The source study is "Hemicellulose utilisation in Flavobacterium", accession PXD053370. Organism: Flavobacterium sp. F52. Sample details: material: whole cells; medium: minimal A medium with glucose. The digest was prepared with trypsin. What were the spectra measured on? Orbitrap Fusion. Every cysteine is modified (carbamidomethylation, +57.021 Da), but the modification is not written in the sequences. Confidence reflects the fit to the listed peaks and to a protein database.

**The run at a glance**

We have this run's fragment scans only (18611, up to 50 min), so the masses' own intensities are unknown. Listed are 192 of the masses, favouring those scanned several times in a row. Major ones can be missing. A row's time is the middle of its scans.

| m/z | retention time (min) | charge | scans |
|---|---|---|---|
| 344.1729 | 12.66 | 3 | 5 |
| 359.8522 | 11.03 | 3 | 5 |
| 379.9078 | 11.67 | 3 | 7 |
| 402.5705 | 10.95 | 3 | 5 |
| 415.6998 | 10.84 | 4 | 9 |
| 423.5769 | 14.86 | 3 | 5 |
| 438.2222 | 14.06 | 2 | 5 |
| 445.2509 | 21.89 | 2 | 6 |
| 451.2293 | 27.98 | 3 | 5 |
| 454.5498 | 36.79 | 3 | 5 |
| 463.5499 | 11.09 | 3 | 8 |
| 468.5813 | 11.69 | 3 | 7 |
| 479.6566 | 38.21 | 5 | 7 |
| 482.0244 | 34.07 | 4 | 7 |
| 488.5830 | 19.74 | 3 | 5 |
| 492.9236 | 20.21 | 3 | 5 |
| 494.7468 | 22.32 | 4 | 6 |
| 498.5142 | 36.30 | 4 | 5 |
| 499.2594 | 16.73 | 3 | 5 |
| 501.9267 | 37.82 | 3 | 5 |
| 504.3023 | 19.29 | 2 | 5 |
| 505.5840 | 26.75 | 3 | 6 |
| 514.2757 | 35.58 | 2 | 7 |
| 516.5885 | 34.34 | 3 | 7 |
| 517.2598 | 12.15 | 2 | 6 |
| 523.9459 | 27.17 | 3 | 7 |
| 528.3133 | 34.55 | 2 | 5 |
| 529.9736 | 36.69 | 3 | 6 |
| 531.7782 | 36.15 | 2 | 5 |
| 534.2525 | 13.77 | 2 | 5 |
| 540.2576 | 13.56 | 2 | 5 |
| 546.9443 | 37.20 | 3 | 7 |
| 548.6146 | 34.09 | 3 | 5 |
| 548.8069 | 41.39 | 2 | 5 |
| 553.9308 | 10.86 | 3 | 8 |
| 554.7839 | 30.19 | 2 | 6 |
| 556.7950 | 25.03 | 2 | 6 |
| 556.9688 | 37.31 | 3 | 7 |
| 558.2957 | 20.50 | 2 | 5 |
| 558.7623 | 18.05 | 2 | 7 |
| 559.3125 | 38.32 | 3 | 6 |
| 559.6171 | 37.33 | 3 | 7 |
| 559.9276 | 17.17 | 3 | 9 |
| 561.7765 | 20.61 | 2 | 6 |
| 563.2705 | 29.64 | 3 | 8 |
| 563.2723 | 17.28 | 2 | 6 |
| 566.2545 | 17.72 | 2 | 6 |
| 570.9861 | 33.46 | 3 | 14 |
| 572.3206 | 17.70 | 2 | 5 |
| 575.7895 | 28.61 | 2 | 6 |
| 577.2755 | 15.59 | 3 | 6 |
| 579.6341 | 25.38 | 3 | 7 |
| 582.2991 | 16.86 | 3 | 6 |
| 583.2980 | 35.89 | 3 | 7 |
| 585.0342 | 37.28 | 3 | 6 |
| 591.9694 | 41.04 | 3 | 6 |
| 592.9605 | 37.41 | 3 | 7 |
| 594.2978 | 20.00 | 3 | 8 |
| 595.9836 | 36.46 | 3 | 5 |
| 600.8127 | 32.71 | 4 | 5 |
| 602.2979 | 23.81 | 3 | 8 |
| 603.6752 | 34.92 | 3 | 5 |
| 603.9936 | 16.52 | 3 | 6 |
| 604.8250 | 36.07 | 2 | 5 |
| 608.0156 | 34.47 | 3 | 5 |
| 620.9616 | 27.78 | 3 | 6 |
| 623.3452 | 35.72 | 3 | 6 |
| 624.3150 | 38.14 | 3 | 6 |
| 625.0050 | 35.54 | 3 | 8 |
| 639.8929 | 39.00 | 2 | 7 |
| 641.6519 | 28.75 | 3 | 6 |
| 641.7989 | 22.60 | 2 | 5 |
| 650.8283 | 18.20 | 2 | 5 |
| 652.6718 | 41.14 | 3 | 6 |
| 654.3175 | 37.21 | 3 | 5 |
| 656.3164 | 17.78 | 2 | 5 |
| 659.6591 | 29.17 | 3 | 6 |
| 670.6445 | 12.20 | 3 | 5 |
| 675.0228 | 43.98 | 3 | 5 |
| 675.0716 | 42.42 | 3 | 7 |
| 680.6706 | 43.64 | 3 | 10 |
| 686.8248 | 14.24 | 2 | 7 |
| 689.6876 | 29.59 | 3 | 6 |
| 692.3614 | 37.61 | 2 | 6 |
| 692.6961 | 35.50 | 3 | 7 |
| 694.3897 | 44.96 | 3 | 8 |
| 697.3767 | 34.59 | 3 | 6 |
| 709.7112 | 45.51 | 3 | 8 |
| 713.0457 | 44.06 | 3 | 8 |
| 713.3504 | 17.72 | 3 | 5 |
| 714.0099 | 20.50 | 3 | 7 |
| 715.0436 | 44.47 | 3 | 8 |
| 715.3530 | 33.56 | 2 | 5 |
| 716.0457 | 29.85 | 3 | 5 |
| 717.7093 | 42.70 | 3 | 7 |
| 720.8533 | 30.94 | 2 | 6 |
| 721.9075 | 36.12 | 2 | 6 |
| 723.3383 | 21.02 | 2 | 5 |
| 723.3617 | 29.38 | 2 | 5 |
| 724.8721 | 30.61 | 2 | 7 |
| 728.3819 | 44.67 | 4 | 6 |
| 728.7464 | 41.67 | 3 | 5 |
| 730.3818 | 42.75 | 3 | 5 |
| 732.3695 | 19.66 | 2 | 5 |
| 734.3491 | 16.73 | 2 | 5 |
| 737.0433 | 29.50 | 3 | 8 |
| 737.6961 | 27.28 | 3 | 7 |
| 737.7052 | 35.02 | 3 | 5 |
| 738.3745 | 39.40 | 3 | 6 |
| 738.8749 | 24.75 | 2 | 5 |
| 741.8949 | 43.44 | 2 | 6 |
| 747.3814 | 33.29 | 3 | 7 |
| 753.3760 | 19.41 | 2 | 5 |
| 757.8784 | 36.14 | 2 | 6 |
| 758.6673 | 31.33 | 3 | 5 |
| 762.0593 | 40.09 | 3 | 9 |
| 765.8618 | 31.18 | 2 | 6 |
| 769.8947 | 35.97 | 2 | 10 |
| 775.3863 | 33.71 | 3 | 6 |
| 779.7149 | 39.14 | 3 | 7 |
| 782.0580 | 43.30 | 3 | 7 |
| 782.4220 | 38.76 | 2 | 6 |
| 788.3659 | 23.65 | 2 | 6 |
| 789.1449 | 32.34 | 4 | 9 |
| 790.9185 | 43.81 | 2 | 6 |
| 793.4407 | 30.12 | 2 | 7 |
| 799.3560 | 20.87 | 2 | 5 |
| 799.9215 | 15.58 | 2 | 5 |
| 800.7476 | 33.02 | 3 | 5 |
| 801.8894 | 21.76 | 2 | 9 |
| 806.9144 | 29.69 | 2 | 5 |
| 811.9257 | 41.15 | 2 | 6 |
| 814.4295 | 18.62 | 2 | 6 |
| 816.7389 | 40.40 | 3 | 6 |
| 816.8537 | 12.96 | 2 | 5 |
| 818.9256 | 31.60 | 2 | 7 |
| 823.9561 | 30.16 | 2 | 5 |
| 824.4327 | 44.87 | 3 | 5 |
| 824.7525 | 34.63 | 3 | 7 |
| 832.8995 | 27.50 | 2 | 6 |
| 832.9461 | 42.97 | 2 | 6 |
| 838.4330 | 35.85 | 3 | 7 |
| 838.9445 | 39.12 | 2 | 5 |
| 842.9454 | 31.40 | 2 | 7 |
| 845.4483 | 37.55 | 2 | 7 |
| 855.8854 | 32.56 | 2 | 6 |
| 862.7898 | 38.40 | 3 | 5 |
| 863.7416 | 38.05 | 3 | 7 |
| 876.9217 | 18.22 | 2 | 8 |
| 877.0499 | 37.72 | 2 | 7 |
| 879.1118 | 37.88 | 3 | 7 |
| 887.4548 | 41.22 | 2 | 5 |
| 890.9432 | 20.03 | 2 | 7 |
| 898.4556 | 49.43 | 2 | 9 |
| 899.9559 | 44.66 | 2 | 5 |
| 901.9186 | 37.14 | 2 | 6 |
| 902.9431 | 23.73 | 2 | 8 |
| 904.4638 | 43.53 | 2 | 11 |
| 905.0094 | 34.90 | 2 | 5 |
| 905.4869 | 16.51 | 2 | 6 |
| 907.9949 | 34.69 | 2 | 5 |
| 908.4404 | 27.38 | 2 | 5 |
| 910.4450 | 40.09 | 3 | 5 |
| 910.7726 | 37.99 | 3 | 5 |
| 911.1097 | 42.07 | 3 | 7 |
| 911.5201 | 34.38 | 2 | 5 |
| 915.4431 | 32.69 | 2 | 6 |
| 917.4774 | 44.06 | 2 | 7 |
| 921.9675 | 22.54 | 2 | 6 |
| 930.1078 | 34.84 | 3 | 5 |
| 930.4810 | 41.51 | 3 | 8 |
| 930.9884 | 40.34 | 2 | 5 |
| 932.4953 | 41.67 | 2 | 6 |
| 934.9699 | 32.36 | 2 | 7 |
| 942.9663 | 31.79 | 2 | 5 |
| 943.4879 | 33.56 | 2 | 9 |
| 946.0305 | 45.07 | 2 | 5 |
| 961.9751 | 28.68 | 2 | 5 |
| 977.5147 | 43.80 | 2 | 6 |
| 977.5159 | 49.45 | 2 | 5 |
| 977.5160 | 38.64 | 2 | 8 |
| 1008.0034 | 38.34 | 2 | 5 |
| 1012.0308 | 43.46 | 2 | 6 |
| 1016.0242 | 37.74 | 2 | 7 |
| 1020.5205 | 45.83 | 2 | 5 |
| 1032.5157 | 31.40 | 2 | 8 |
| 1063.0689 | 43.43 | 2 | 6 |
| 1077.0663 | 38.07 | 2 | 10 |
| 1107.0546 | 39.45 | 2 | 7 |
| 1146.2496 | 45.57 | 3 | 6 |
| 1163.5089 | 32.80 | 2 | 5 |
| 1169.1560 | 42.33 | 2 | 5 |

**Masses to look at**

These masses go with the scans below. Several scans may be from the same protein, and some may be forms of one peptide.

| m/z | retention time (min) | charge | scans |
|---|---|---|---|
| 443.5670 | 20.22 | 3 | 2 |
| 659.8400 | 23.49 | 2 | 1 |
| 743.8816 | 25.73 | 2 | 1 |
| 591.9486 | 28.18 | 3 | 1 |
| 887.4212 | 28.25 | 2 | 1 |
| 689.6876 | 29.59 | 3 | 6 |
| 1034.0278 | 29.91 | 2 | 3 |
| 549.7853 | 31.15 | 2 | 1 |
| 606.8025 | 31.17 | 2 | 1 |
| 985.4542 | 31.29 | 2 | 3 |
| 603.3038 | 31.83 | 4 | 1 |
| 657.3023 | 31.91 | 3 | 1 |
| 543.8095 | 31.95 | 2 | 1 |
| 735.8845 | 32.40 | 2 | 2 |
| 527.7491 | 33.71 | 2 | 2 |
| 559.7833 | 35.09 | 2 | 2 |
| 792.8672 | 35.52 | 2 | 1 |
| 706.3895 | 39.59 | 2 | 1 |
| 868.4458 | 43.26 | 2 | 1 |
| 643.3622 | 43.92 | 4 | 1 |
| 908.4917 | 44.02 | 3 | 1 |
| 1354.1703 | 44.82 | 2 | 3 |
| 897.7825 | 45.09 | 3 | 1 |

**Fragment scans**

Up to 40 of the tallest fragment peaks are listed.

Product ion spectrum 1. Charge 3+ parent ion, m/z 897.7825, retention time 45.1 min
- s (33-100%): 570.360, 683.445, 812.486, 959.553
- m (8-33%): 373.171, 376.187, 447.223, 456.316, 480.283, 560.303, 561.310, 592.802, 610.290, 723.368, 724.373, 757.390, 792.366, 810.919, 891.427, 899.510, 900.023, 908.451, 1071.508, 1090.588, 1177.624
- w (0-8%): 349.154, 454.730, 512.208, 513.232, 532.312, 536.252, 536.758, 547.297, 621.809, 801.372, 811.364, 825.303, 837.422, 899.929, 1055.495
Peak labels: internal IGSD = 373.171 | b3 = 376.187 | b4 = 447.223 | y4 = 456.316 | y8++ = 480.283 | a5 = 532.312 | b5 = 560.303 | y5 = 570.360 | y6 = 683.445 | b6 = 723.368 | y15++ = 810.919 | y7 = 812.486 | b7 = 837.422 | b8-NH3 = 891.427 | b8 = 908.451 | y8 = 959.553 | b9 = 1071.508 | y9 = 1090.588 | y10 = 1177.624
Proposed peptide: FIDALYNAYIGSDASMFEINPVLK - 0.99
Source protein: Succinate--CoA ligase [ADP-forming] subunit beta (sucC, A0AAC9CYZ6, Flavobacterium anhuiense)

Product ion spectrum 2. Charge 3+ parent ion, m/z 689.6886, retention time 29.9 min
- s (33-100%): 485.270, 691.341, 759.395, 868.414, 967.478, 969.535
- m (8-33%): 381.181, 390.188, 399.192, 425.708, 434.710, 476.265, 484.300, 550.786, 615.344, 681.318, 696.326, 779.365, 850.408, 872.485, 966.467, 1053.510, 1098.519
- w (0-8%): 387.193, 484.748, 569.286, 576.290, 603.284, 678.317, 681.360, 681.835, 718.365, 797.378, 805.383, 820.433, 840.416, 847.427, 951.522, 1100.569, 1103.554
Peak labels: y4-H2O = 387.193 | b8-H2O++ = 390.188 | b8++ = 399.192 | b9-H2O++ = 425.708 | b9++ = 434.710 | y10-H2O++ = 476.265 | y10++ = 485.270 | y11++ = 550.786 | y6 = 615.344 | b7-H2O = 678.317 | b7 = 696.326 | y8 = 759.395 | b8-H2O = 779.365 | b8 = 797.378 | a9 = 840.416 | b9-H2O = 850.408 | b9 = 868.414 | y9 = 872.485 | y10-H2O = 951.522 | b10 = 967.478 | y10 = 969.535 | b11 = 1098.519 | y11 = 1100.569
Proposed peptide: HLESAGTTAVMPLGSPIGSNK - 0.90

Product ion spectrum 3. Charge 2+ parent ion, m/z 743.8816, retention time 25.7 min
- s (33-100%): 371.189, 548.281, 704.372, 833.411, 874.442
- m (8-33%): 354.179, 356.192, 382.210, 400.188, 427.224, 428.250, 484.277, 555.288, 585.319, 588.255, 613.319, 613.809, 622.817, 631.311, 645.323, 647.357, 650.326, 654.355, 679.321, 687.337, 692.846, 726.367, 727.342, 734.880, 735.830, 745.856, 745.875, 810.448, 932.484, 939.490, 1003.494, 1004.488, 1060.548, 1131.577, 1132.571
Peak labels: b3 = 371.189 | b4 = 484.277 | a5 = 585.319 | b5 = 613.319 | y10-H2O++ = 613.809 | y10++ = 622.817 | y11++ = 687.337 | precursor-H2O++ = 734.880 | y7-CH4SO = 810.448 | y7 = 874.442 | y8-CH4SO = 939.490 | y8 = 1003.494 | y8 isotope = 1004.488
Proposed peptide: LEQLEPM(+15.99)EVVQR - 0.90
Source protein: Cysteine--tRNA ligase (cysS, A0ABY0LMX5, Flavobacterium anhuiense)

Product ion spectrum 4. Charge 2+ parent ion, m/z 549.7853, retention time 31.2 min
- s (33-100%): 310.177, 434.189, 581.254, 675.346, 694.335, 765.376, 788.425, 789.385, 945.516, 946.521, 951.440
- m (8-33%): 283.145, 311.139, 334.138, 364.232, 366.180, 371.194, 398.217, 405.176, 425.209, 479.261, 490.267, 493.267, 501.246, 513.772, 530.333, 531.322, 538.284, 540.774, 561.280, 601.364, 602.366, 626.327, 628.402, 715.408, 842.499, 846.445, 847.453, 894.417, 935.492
Peak labels: a2 = 283.145 | y2 = 310.177 | b2 = 311.139 | internal LHL = 364.232 | internal FLH = 398.217 | y3 = 425.209 | internal LHLD = 479.261 | y4 = 538.284 | precursor-H2O++ = 540.774 | b4 = 561.280 | y5 = 675.346 | y6 = 788.425 | b6 = 789.385 | y7 = 935.492
Proposed peptide: YFLHLDYK - 0.99
Source protein: Cysteine--tRNA ligase (cysS, A0ABY0LMX5, Flavobacterium anhuiense)
Likely also present: FGEAIFGDDK, charge 2, m/z 549.76; its peaks: b3 = 334.138 | b4 = 405.176 | y4 = 434.189 | y5 = 581.254 | y6 = 694.335 | y7 = 765.376 | y8 = 894.417 | y9 = 951.440

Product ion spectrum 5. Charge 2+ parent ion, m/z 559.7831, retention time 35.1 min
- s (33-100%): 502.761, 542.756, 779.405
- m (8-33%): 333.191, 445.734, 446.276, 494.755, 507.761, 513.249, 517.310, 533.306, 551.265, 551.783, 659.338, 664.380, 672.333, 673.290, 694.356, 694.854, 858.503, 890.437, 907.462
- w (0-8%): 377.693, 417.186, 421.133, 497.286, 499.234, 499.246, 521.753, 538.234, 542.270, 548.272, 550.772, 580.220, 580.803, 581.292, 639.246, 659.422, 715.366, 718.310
Peak labels: y2 = 333.191 | y3 = 446.276 | y8++ = 502.761 | y4 = 517.310 | precursor-H2O++ = 550.772 | precursor-NH3++ = 551.265 | y5 = 664.380 | internal PQDFAL = 672.333 | b6 = 673.290 | y6 = 779.405 | y7-NH3 = 890.437 | y7 = 907.462
Proposed peptide: NPQDFALWK - 0.99
Source protein: Cysteine--tRNA ligase (cysS, A0ABY0LMX5, Flavobacterium anhuiense)

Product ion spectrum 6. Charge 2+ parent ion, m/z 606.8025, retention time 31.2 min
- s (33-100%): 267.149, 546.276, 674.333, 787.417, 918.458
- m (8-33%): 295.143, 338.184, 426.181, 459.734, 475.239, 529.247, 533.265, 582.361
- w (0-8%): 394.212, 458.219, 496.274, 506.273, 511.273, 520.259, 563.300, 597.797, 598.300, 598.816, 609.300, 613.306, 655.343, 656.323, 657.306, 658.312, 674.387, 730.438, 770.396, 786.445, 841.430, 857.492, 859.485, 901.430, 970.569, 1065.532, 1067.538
Peak labels: a2 = 267.149 | b2 = 295.143 | y2 = 338.184 | y6++ = 394.212 | b3 = 426.181 | y7++ = 459.734 | y3 = 475.239 | internal FMLQ = 520.259 | y4-NH3 = 529.247 | y8++ = 533.265 | y4 = 546.276 | precursor-H2O++ = 597.797 | precursor-H2O++ isotope = 598.300 | y5-NH3 = 657.306 | y5 = 674.333 | y6-NH3 = 770.396 | y6 = 787.417 | y7-NH3 = 901.430 | y7 = 918.458 | y8 = 1065.532
Proposed peptide: FFMLQAHYR - 0.99
Source protein: Cysteine--tRNA ligase (cysS, A0ABY0LMX5, Flavobacterium anhuiense)

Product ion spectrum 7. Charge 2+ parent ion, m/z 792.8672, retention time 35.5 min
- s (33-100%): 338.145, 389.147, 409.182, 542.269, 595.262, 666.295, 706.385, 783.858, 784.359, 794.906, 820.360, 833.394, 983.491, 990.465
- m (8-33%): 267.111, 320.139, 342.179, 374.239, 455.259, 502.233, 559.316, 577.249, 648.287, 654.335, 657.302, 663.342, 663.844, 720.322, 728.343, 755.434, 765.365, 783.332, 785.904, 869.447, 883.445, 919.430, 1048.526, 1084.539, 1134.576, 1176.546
Peak labels: b2 = 267.111 | b3 = 338.145 | b4 = 409.182 | y4 = 542.269 | b5-H2O = 577.249 | b5 = 595.262 | b6-H2O = 648.287 | y5 = 657.302 | b6 = 666.295 | y12++ = 728.343 | b7 = 765.365 | precursor-H2O++ = 783.858 | precursor-H2O++ isotope = 784.359 | y6 = 820.360 | y7 = 919.430 | y8 = 990.465 | y9 = 1176.546
Proposed peptide: EHAAWAVYDYGFR - 0.99
Source protein: 3-isopropylmalate dehydratase (SAMN02927916_0628, A0ABY0L8E2, Flavobacterium anhuiense)

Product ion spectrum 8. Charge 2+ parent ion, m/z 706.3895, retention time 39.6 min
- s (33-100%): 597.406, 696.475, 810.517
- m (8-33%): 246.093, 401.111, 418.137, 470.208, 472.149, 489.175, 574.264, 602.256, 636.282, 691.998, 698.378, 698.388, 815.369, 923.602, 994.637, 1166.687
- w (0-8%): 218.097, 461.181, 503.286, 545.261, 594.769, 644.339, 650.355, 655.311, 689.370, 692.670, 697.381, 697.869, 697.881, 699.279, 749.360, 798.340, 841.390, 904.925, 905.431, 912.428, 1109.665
Peak labels: a2 = 218.097 | b4-NH3 = 401.111 | b4 = 418.137 | a5 = 461.181 | b5-NH3 = 472.149 | b5 = 489.175 | a6 = 574.264 | y5 = 597.406 | b6 = 602.256 | y6 = 696.475 | precursor-H2O++ = 697.381 | precursor-NH3++ = 697.881 | b7-NH3 = 699.279 | b8-NH3 = 798.340 | y7 = 810.517 | b8 = 815.369 | b9 = 912.428 | y8 = 923.602 | y9 = 994.637 | y10 = 1109.665 | y11 = 1166.687
Proposed peptide: NMGDAINVPIIVR - 0.99
Source protein: a variant or close relative of Succinate--CoA ligase [ADP-forming] subunit beta (sucC, A0AAC9CYZ6, Flavobacterium anhuiense)

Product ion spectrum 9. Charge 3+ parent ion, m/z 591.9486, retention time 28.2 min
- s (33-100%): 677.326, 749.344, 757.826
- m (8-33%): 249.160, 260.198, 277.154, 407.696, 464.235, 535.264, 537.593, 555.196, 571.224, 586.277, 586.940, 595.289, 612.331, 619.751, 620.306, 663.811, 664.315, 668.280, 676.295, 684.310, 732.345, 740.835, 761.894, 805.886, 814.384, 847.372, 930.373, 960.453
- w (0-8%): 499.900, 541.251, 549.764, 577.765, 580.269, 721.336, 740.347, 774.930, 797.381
Peak labels: a2 = 249.160 | y2 = 260.198 | b2 = 277.154 | y8++ = 407.696 | y9++ = 464.235 | y14+++ = 499.900 | y15+++ = 537.593 | b10++ = 577.765 | precursor-NH3+++ = 586.277 | y11++ = 595.289 | y6 = 620.306 | y12++ = 663.811 | y12++ isotope = 664.315 | y7 = 677.326 | b6 = 732.345 | y14-H2O++ = 740.347 | y14-NH3++ = 740.835 | y14++ = 749.344 | b14++ = 757.826 | y15-NH3++ = 797.381 | y15++ = 805.886 | y8 = 814.384 | b7 = 847.372 | b8 = 960.453
Proposed peptide: YLGNHFDIHGGGMDLK - 0.99
Source protein: Cysteine--tRNA ligase (cysS, A0ABY0LMX5, Flavobacterium anhuiense)

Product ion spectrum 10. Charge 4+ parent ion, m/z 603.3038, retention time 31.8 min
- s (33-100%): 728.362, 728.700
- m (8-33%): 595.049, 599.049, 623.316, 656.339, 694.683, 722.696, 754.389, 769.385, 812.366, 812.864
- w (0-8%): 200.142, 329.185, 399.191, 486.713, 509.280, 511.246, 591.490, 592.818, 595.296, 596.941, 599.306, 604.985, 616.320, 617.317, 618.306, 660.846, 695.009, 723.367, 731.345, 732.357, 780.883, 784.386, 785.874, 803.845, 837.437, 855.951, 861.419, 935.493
Peak labels: a2 = 200.142 | b3 = 329.185 | y9++ = 509.280 | precursor-NH3++++ = 599.049 | y11++ = 616.320 | y17+++ = 623.316 | y18+++ = 656.339 | y19+++ = 694.683 | y20+++ = 728.362 | y20+++ isotope = 728.700 | y13++ = 731.345 | y14++ = 780.883 | y15++ = 837.437
Proposed peptide: NITDVGHIVDDVDEGEDKIAKK - 0.90
Source protein: Cysteine--tRNA ligase (cysS, A0ABY0LMX5, Flavobacterium anhuiense)

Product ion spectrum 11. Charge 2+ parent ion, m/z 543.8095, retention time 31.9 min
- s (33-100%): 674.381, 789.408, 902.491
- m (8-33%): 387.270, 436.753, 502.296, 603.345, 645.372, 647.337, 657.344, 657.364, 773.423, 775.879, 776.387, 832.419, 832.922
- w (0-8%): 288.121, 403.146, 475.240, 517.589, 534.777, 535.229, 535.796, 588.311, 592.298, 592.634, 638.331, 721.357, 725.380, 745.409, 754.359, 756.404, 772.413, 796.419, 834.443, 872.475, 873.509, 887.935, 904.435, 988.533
Peak labels: y3 = 387.270 | internal DATD = 403.146 | y4 = 502.296 | y5 = 603.345 | y6 = 674.381 | y7 = 789.408 | y8 = 902.491
Proposed peptide: AIIDATDIVR - 0.99

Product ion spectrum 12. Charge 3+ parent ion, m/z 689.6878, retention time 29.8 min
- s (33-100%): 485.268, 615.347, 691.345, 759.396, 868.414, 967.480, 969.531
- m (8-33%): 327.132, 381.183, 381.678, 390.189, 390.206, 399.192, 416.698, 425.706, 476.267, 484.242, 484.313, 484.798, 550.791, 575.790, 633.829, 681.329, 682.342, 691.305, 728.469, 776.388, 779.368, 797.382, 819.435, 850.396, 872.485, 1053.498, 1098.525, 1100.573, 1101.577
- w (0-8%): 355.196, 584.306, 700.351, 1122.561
The same precursor as scan 2 and at about the same time. Recurring here: that scan's b11, y6, y8, y9, y10, y10++, y11 and y11++.
Peak labels: internal PLGS = 355.196 | b8-H2O++ = 390.189 | b8++ = 399.192 | b9-H2O++ = 425.706 | y10-H2O++ = 476.267 | b10++ = 484.242 | y10++ = 485.268 | y11++ = 550.791 | y6 = 615.347 | y8 = 759.396 | b8-H2O = 779.368 | b8 = 797.382 | b9-H2O = 850.396 | b9 = 868.414 | y9 = 872.485 | b10 = 967.480 | y10 = 969.531 | b11 = 1098.525 | y11 = 1100.573 | y11 isotope = 1101.577
Proposed peptide: HLESAGTTAVMPLGSPIGSNK - 0.90

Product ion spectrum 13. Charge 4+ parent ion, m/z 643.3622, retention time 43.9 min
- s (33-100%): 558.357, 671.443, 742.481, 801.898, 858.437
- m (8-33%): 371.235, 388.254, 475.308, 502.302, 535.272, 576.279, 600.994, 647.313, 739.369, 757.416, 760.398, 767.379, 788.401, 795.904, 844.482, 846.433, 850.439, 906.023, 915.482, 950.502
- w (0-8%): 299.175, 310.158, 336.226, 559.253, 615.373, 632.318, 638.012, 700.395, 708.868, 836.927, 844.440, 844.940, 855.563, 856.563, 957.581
Peak labels: y6++ = 336.226 | y3 = 388.254 | y5 = 558.357 | b5-NH3 = 559.253 | b5 = 576.279 | b6 = 647.313 | y6 = 671.443 | y7 = 742.481 | b7 = 760.398 | b14++ = 801.898 | y8 = 855.563 | b15++ = 858.437 | y16++ = 906.023 | b17++ = 950.502
Proposed peptide: ADKNFALSDQIRDQLIALGIQLK - 0.90
Source protein: Cysteine--tRNA ligase (cysS, A0ABY0LMX5, Flavobacterium anhuiense)

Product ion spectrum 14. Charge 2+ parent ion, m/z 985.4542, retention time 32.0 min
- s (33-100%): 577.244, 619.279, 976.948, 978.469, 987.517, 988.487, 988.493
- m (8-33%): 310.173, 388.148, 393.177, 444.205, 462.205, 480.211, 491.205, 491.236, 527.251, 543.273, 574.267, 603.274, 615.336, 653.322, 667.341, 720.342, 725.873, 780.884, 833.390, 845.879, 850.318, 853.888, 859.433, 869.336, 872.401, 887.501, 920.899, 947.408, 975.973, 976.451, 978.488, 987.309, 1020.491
Peak labels: b4 = 444.205 | b5 = 543.273 | y5 = 577.244 | b7-NH3 = 720.342 | b16-H2O++ = 845.879 | precursor-H2O++ = 976.451 | precursor-NH3++ = 976.948
Proposed peptide: NITDVGHIVDDVDEGEDK - 0.60
Source protein: Cysteine--tRNA ligase (cysS, A0ABY0LMX5, Flavobacterium anhuiense), if the peptide is right

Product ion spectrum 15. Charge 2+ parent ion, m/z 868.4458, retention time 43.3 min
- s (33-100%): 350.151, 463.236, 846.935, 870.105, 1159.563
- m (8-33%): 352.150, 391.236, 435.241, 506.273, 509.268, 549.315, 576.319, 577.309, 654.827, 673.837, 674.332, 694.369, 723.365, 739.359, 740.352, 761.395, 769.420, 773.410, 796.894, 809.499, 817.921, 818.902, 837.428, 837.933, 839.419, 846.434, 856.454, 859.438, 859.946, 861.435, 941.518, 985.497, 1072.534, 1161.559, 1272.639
Peak labels: -
Proposed peptide: unassigned
Some peaks fit a peptide that may have been co-isolated: AMFILSSESFLQAYK, charge 2, m/z 867.94; its peaks: b3 = 350.151 | b4 = 463.236 | y4 = 509.268 | b5 = 576.319 | y6 = 769.420 | y7 = 856.454 | y8 = 985.497 | y9 = 1072.534 | y10 = 1159.563 | y11 = 1272.639

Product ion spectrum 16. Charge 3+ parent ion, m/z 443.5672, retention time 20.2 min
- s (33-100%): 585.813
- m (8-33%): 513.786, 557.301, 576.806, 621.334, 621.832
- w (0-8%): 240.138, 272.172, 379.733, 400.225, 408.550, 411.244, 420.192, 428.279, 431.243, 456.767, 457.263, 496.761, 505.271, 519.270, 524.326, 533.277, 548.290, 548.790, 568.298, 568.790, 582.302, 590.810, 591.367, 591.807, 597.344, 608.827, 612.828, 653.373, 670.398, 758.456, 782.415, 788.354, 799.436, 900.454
Peak labels: y2 = 272.172 | y6++ = 400.225 | y3-NH3 = 411.244 | y3 = 428.279 | y7++ = 456.767 | y8-NH3++ = 505.271 | y8++ = 513.786 | y4-NH3 = 524.326 | y9-H2O++ = 548.290 | y9-NH3++ = 548.790 | y9++ = 557.301 | b11-H2O++ = 568.790 | y10-H2O++ = 576.806 | y10++ = 585.813 | y11-NH3++ = 612.828 | y11++ = 621.334 | y11++ isotope = 621.832 | y5-NH3 = 653.373 | y5 = 670.398 | y6-NH3 = 782.415 | b8 = 788.354 | y6 = 799.436
Proposed peptide: SAGSNLEELRPR - 0.99

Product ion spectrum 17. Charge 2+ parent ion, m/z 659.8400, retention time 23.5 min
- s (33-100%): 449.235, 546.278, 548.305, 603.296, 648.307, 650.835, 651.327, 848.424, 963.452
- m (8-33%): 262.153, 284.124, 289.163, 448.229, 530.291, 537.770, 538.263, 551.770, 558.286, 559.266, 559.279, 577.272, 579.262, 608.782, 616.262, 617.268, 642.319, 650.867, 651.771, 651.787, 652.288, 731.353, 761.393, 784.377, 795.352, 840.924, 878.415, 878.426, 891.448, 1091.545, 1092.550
Peak labels: y2 = 262.153 | y3 = 448.229 | a5 = 530.291 | y9-NH3++ = 537.770 | y9++ = 546.278 | b5 = 558.286 | y4-H2O = 559.266 | y4 = 577.272 | y10++ = 603.296 | y5 = 648.307 | precursor-H2O++ = 650.835 | precursor-NH3++ = 651.327 | y6 = 761.393 | y7 = 848.424 | y8 = 963.452 | y9 = 1091.545 | y9 isotope = 1092.550
Proposed peptide: LNKDSIAEWSR - 0.99
Source protein: DUF2911 domain containing protein (BB050_03669, A0AAC9D2G8, Flavobacterium anhuiense)

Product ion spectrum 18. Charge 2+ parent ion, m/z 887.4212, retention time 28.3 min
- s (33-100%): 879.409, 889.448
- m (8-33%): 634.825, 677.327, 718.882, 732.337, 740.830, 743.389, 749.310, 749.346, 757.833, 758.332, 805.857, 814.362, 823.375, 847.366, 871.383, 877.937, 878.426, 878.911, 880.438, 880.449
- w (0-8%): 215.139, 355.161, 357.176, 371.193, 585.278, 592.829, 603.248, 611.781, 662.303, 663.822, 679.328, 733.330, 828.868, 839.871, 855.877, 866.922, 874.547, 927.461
The same neutral mass as scan 9, in a different charge state and at about the same time. Shared peaks include that scan's b6, b7, b14++, y7, y12++ and y14++.
Peak labels: b5 = 585.278 | y12++ = 663.822 | y7 = 677.327 | b6 = 732.337 | y14-NH3++ = 740.830 | b14-NH3++ = 749.310 | y14++ = 749.346 | b14++ = 757.833 | b14++ isotope = 758.332 | b15-NH3++ = 805.857 | b15++ = 814.362 | b7 = 847.366 | precursor-H2O++ = 878.426 | precursor-NH3++ = 878.911 | precursor-NH3++ isotope = 879.409 | y9 = 927.461
Proposed peptide: YLGNHFDIHGGGMDLK - 0.99
Source protein: Cysteine--tRNA ligase (cysS, A0ABY0LMX5, Flavobacterium anhuiense)

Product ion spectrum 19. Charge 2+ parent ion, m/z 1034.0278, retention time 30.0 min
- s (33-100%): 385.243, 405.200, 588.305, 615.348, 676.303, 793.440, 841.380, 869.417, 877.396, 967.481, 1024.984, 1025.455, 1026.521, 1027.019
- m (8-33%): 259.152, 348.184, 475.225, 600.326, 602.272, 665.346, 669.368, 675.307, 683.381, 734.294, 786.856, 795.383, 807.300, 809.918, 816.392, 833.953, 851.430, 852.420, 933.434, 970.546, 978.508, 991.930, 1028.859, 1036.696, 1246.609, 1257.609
Peak labels: y3 = 348.184 | y12++ = 600.326 | y6 = 615.348 | b18-H2O++ = 851.430 | b10 = 967.481
Proposed peptide: HLESAGTTAVMPLGSPIGSNK - 0.60

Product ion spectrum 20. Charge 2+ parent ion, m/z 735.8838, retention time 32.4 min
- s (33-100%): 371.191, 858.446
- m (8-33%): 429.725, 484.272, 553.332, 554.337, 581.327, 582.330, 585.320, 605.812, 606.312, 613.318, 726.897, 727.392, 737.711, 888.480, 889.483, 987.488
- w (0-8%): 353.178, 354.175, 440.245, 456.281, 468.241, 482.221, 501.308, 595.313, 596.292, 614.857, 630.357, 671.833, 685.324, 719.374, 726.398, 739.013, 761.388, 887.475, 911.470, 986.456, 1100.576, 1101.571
Relative to scan 3, this peptide measures about 16.00 Da lighter. The peaks in common include that scan's b3, b4 and b5. Shifted by that mass: scan 3's y7 to 858.446, y8 to 987.488.
Peak labels: b3-H2O = 353.178 | b3 = 371.191 | y7++ = 429.725 | a4 = 456.281 | internal QLEP = 468.241 | b4 = 484.272 | y4 = 501.308 | a5 = 585.320 | b5-H2O = 595.313 | b5-NH3 = 596.292 | y10-H2O++ = 605.812 | y10-NH3++ = 606.312 | b5 = 613.318 | y5 = 630.357 | y6 = 761.388 | y7 = 858.446 | y8 = 987.488 | y9 = 1100.576 | y9 isotope = 1101.571
Proposed peptide: LEQLEPMEVVQR - 0.99
Source protein: Cysteine--tRNA ligase (cysS, A0ABY0LMX5, Flavobacterium anhuiense)

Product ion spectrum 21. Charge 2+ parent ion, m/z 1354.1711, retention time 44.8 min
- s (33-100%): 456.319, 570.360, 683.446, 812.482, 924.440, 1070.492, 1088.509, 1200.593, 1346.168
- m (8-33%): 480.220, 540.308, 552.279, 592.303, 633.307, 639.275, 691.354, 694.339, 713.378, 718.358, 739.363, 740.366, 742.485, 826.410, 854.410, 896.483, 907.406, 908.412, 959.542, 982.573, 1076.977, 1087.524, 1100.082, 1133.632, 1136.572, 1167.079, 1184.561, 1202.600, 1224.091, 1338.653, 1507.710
Compared with scan 1, this peptide measures about 16.00 Da heavier. Recurring here: that scan's y4, y5, y6, y7 and y8.
Peak labels: y4 = 456.319 | y5 = 570.360 | y6 = 683.446 | y7 = 812.482 | y8 = 959.542 | y22++ = 1224.091
Proposed peptide: FIDALYNAYIGSDASM(+15.99)FEINPVLK - 0.90
Source protein: Succinate--CoA ligase [ADP-forming] subunit beta (sucC, A0AAC9CYZ6, Flavobacterium anhuiense)

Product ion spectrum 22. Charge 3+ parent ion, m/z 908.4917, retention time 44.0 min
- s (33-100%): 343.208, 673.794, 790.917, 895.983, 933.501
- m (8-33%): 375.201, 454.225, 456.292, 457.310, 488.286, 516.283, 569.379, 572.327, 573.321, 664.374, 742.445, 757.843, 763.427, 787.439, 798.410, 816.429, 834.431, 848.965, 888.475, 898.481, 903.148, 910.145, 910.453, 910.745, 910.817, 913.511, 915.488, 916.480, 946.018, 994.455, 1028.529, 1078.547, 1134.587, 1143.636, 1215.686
Peak labels: y3 = 343.208 | b3 = 375.201 | internal PIEN = 454.225 | y4 = 456.292 | b4 = 488.286 | y5 = 569.379 | y14++ = 790.917 | b8-H2O = 816.429 | b8 = 834.431 | y16++ = 895.983 | y8 = 913.511 | b9-H2O = 915.488 | b9-NH3 = 916.480 | b9 = 933.501 | y9 = 1028.529 | b11 = 1143.636
Proposed peptide: FNILTSSAVPLPIENVDTDQIIPAR - 0.90
Source protein: 3-isopropylmalate dehydratase (SAMN02927916_0628, A0ABY0L8E2, Flavobacterium anhuiense)

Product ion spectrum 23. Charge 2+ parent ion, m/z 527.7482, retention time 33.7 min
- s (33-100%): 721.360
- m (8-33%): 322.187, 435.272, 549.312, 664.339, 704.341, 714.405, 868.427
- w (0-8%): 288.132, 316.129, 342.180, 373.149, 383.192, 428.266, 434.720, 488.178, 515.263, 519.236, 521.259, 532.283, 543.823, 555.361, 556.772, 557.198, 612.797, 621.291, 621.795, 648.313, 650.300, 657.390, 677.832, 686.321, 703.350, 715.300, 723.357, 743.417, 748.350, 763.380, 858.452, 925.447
Peak labels: b3-H2O = 316.129 | y2 = 322.187 | b4-H2O = 373.149 | y7++ = 434.720 | y3 = 435.272 | b5-H2O = 488.178 | precursor-NH3++ = 519.236 | y4-NH3 = 532.283 | y4 = 549.312 | y5 = 664.339 | y6-H2O = 703.350 | y6-NH3 = 704.341 | b7-H2O = 715.300 | y6 = 721.360 | y7 = 868.427 | y8 = 925.447
Proposed peptide: EGFGDNLFR - 0.99
Source protein: 3-isopropylmalate dehydratase (SAMN02927916_0628, A0ABY0L8E2, Flavobacterium anhuiense)

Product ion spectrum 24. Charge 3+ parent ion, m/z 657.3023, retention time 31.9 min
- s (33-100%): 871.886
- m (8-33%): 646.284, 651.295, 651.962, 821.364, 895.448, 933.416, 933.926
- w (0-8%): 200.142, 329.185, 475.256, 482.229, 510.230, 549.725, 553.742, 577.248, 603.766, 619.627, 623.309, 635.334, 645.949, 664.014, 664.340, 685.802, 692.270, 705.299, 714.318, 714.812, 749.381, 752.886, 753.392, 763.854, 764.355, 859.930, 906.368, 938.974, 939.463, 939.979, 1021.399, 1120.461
Peak labels: a2 = 200.142 | b3 = 329.185 | b9++ = 475.256 | y5 = 577.248 | precursor-H2O+++ = 651.295 | y12++ = 685.802 | y6 = 692.270 | y13-H2O++ = 705.299 | y13++ = 714.318 | y14++ = 763.854 | y14++ isotope = 764.355 | y15++ = 821.364 | y16++ = 871.886 | y8 = 906.368 | y9 = 1021.399 | y10 = 1120.461
Proposed peptide: NITDVGHIVDDVDEGEDK - 0.99
Source protein: Cysteine--tRNA ligase (cysS, A0ABY0LMX5, Flavobacterium anhuiense)

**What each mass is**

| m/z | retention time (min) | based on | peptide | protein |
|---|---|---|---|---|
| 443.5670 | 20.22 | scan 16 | SAGSNLEELRPR | - |
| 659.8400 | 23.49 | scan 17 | LNKDSIAEWSR | DUF2911 domain containing protein (A0AAC9D2G8) |
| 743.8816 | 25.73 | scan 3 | LEQLEPM(+15.99)EVVQR | cysS |
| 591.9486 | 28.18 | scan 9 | YLGNHFDIHGGGMDLK | cysS |
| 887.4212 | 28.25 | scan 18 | YLGNHFDIHGGGMDLK | cysS |
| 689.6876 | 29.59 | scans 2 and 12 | HLESAGTTAVMPLGSPIGSNK | - |
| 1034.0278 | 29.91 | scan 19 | HLESAGTTAVMPLGSPIGSNK (uncertain) | - |
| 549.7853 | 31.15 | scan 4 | YFLHLDYK | cysS |
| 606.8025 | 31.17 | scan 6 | FFMLQAHYR | cysS |
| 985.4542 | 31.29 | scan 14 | NITDVGHIVDDVDEGEDK (uncertain) | cysS, if the peptide is right |
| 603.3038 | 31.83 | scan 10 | NITDVGHIVDDVDEGEDKIAKK | cysS |
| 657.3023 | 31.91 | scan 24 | NITDVGHIVDDVDEGEDK | cysS |
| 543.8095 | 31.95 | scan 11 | AIIDATDIVR | - |
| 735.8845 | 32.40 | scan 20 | LEQLEPMEVVQR | cysS |
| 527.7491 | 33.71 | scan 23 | EGFGDNLFR | 3-isopropylmalate dehydratase (A0ABY0L8E2) |
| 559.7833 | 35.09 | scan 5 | NPQDFALWK | cysS |
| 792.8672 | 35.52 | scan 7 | EHAAWAVYDYGFR | 3-isopropylmalate dehydratase (A0ABY0L8E2) |
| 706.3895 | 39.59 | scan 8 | NMGDAINVPIIVR | a variant or close relative of sucC |
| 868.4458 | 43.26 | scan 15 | unknown | - |
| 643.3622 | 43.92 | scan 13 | ADKNFALSDQIRDQLIALGIQLK | cysS |
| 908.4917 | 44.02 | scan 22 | FNILTSSAVPLPIENVDTDQIIPAR | 3-isopropylmalate dehydratase (A0ABY0L8E2) |
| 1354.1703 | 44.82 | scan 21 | FIDALYNAYIGSDASM(+15.99)FEINPVLK | sucC |
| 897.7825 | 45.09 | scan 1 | FIDALYNAYIGSDASMFEINPVLK | sucC |

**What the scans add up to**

- Scans 1, 8 and 21: 2 peptides of Succinate--CoA ligase [ADP-forming] subunit beta (sucC, A0AAC9CYZ6, Flavobacterium anhuiense) or of its close relatives.
- Scans 3, 4, 5, 6, 9, 10, 13, 18, 20 and 24: 8 peptides of Cysteine--tRNA ligase (cysS, A0ABY0LMX5, Flavobacterium anhuiense). These scans cover residues 60-67, 73-94, 97-108, 197-205, 237-252, 320-328 and 460-482 of its 493 residues. Scan 14 may belong here too.
- Scans 7, 22 and 23: 3 peptides of 3-isopropylmalate dehydratase (SAMN02927916_0628, A0ABY0L8E2, Flavobacterium anhuiense). These scans cover residues 6-30, 38-46 and 85-97 of its 198 residues.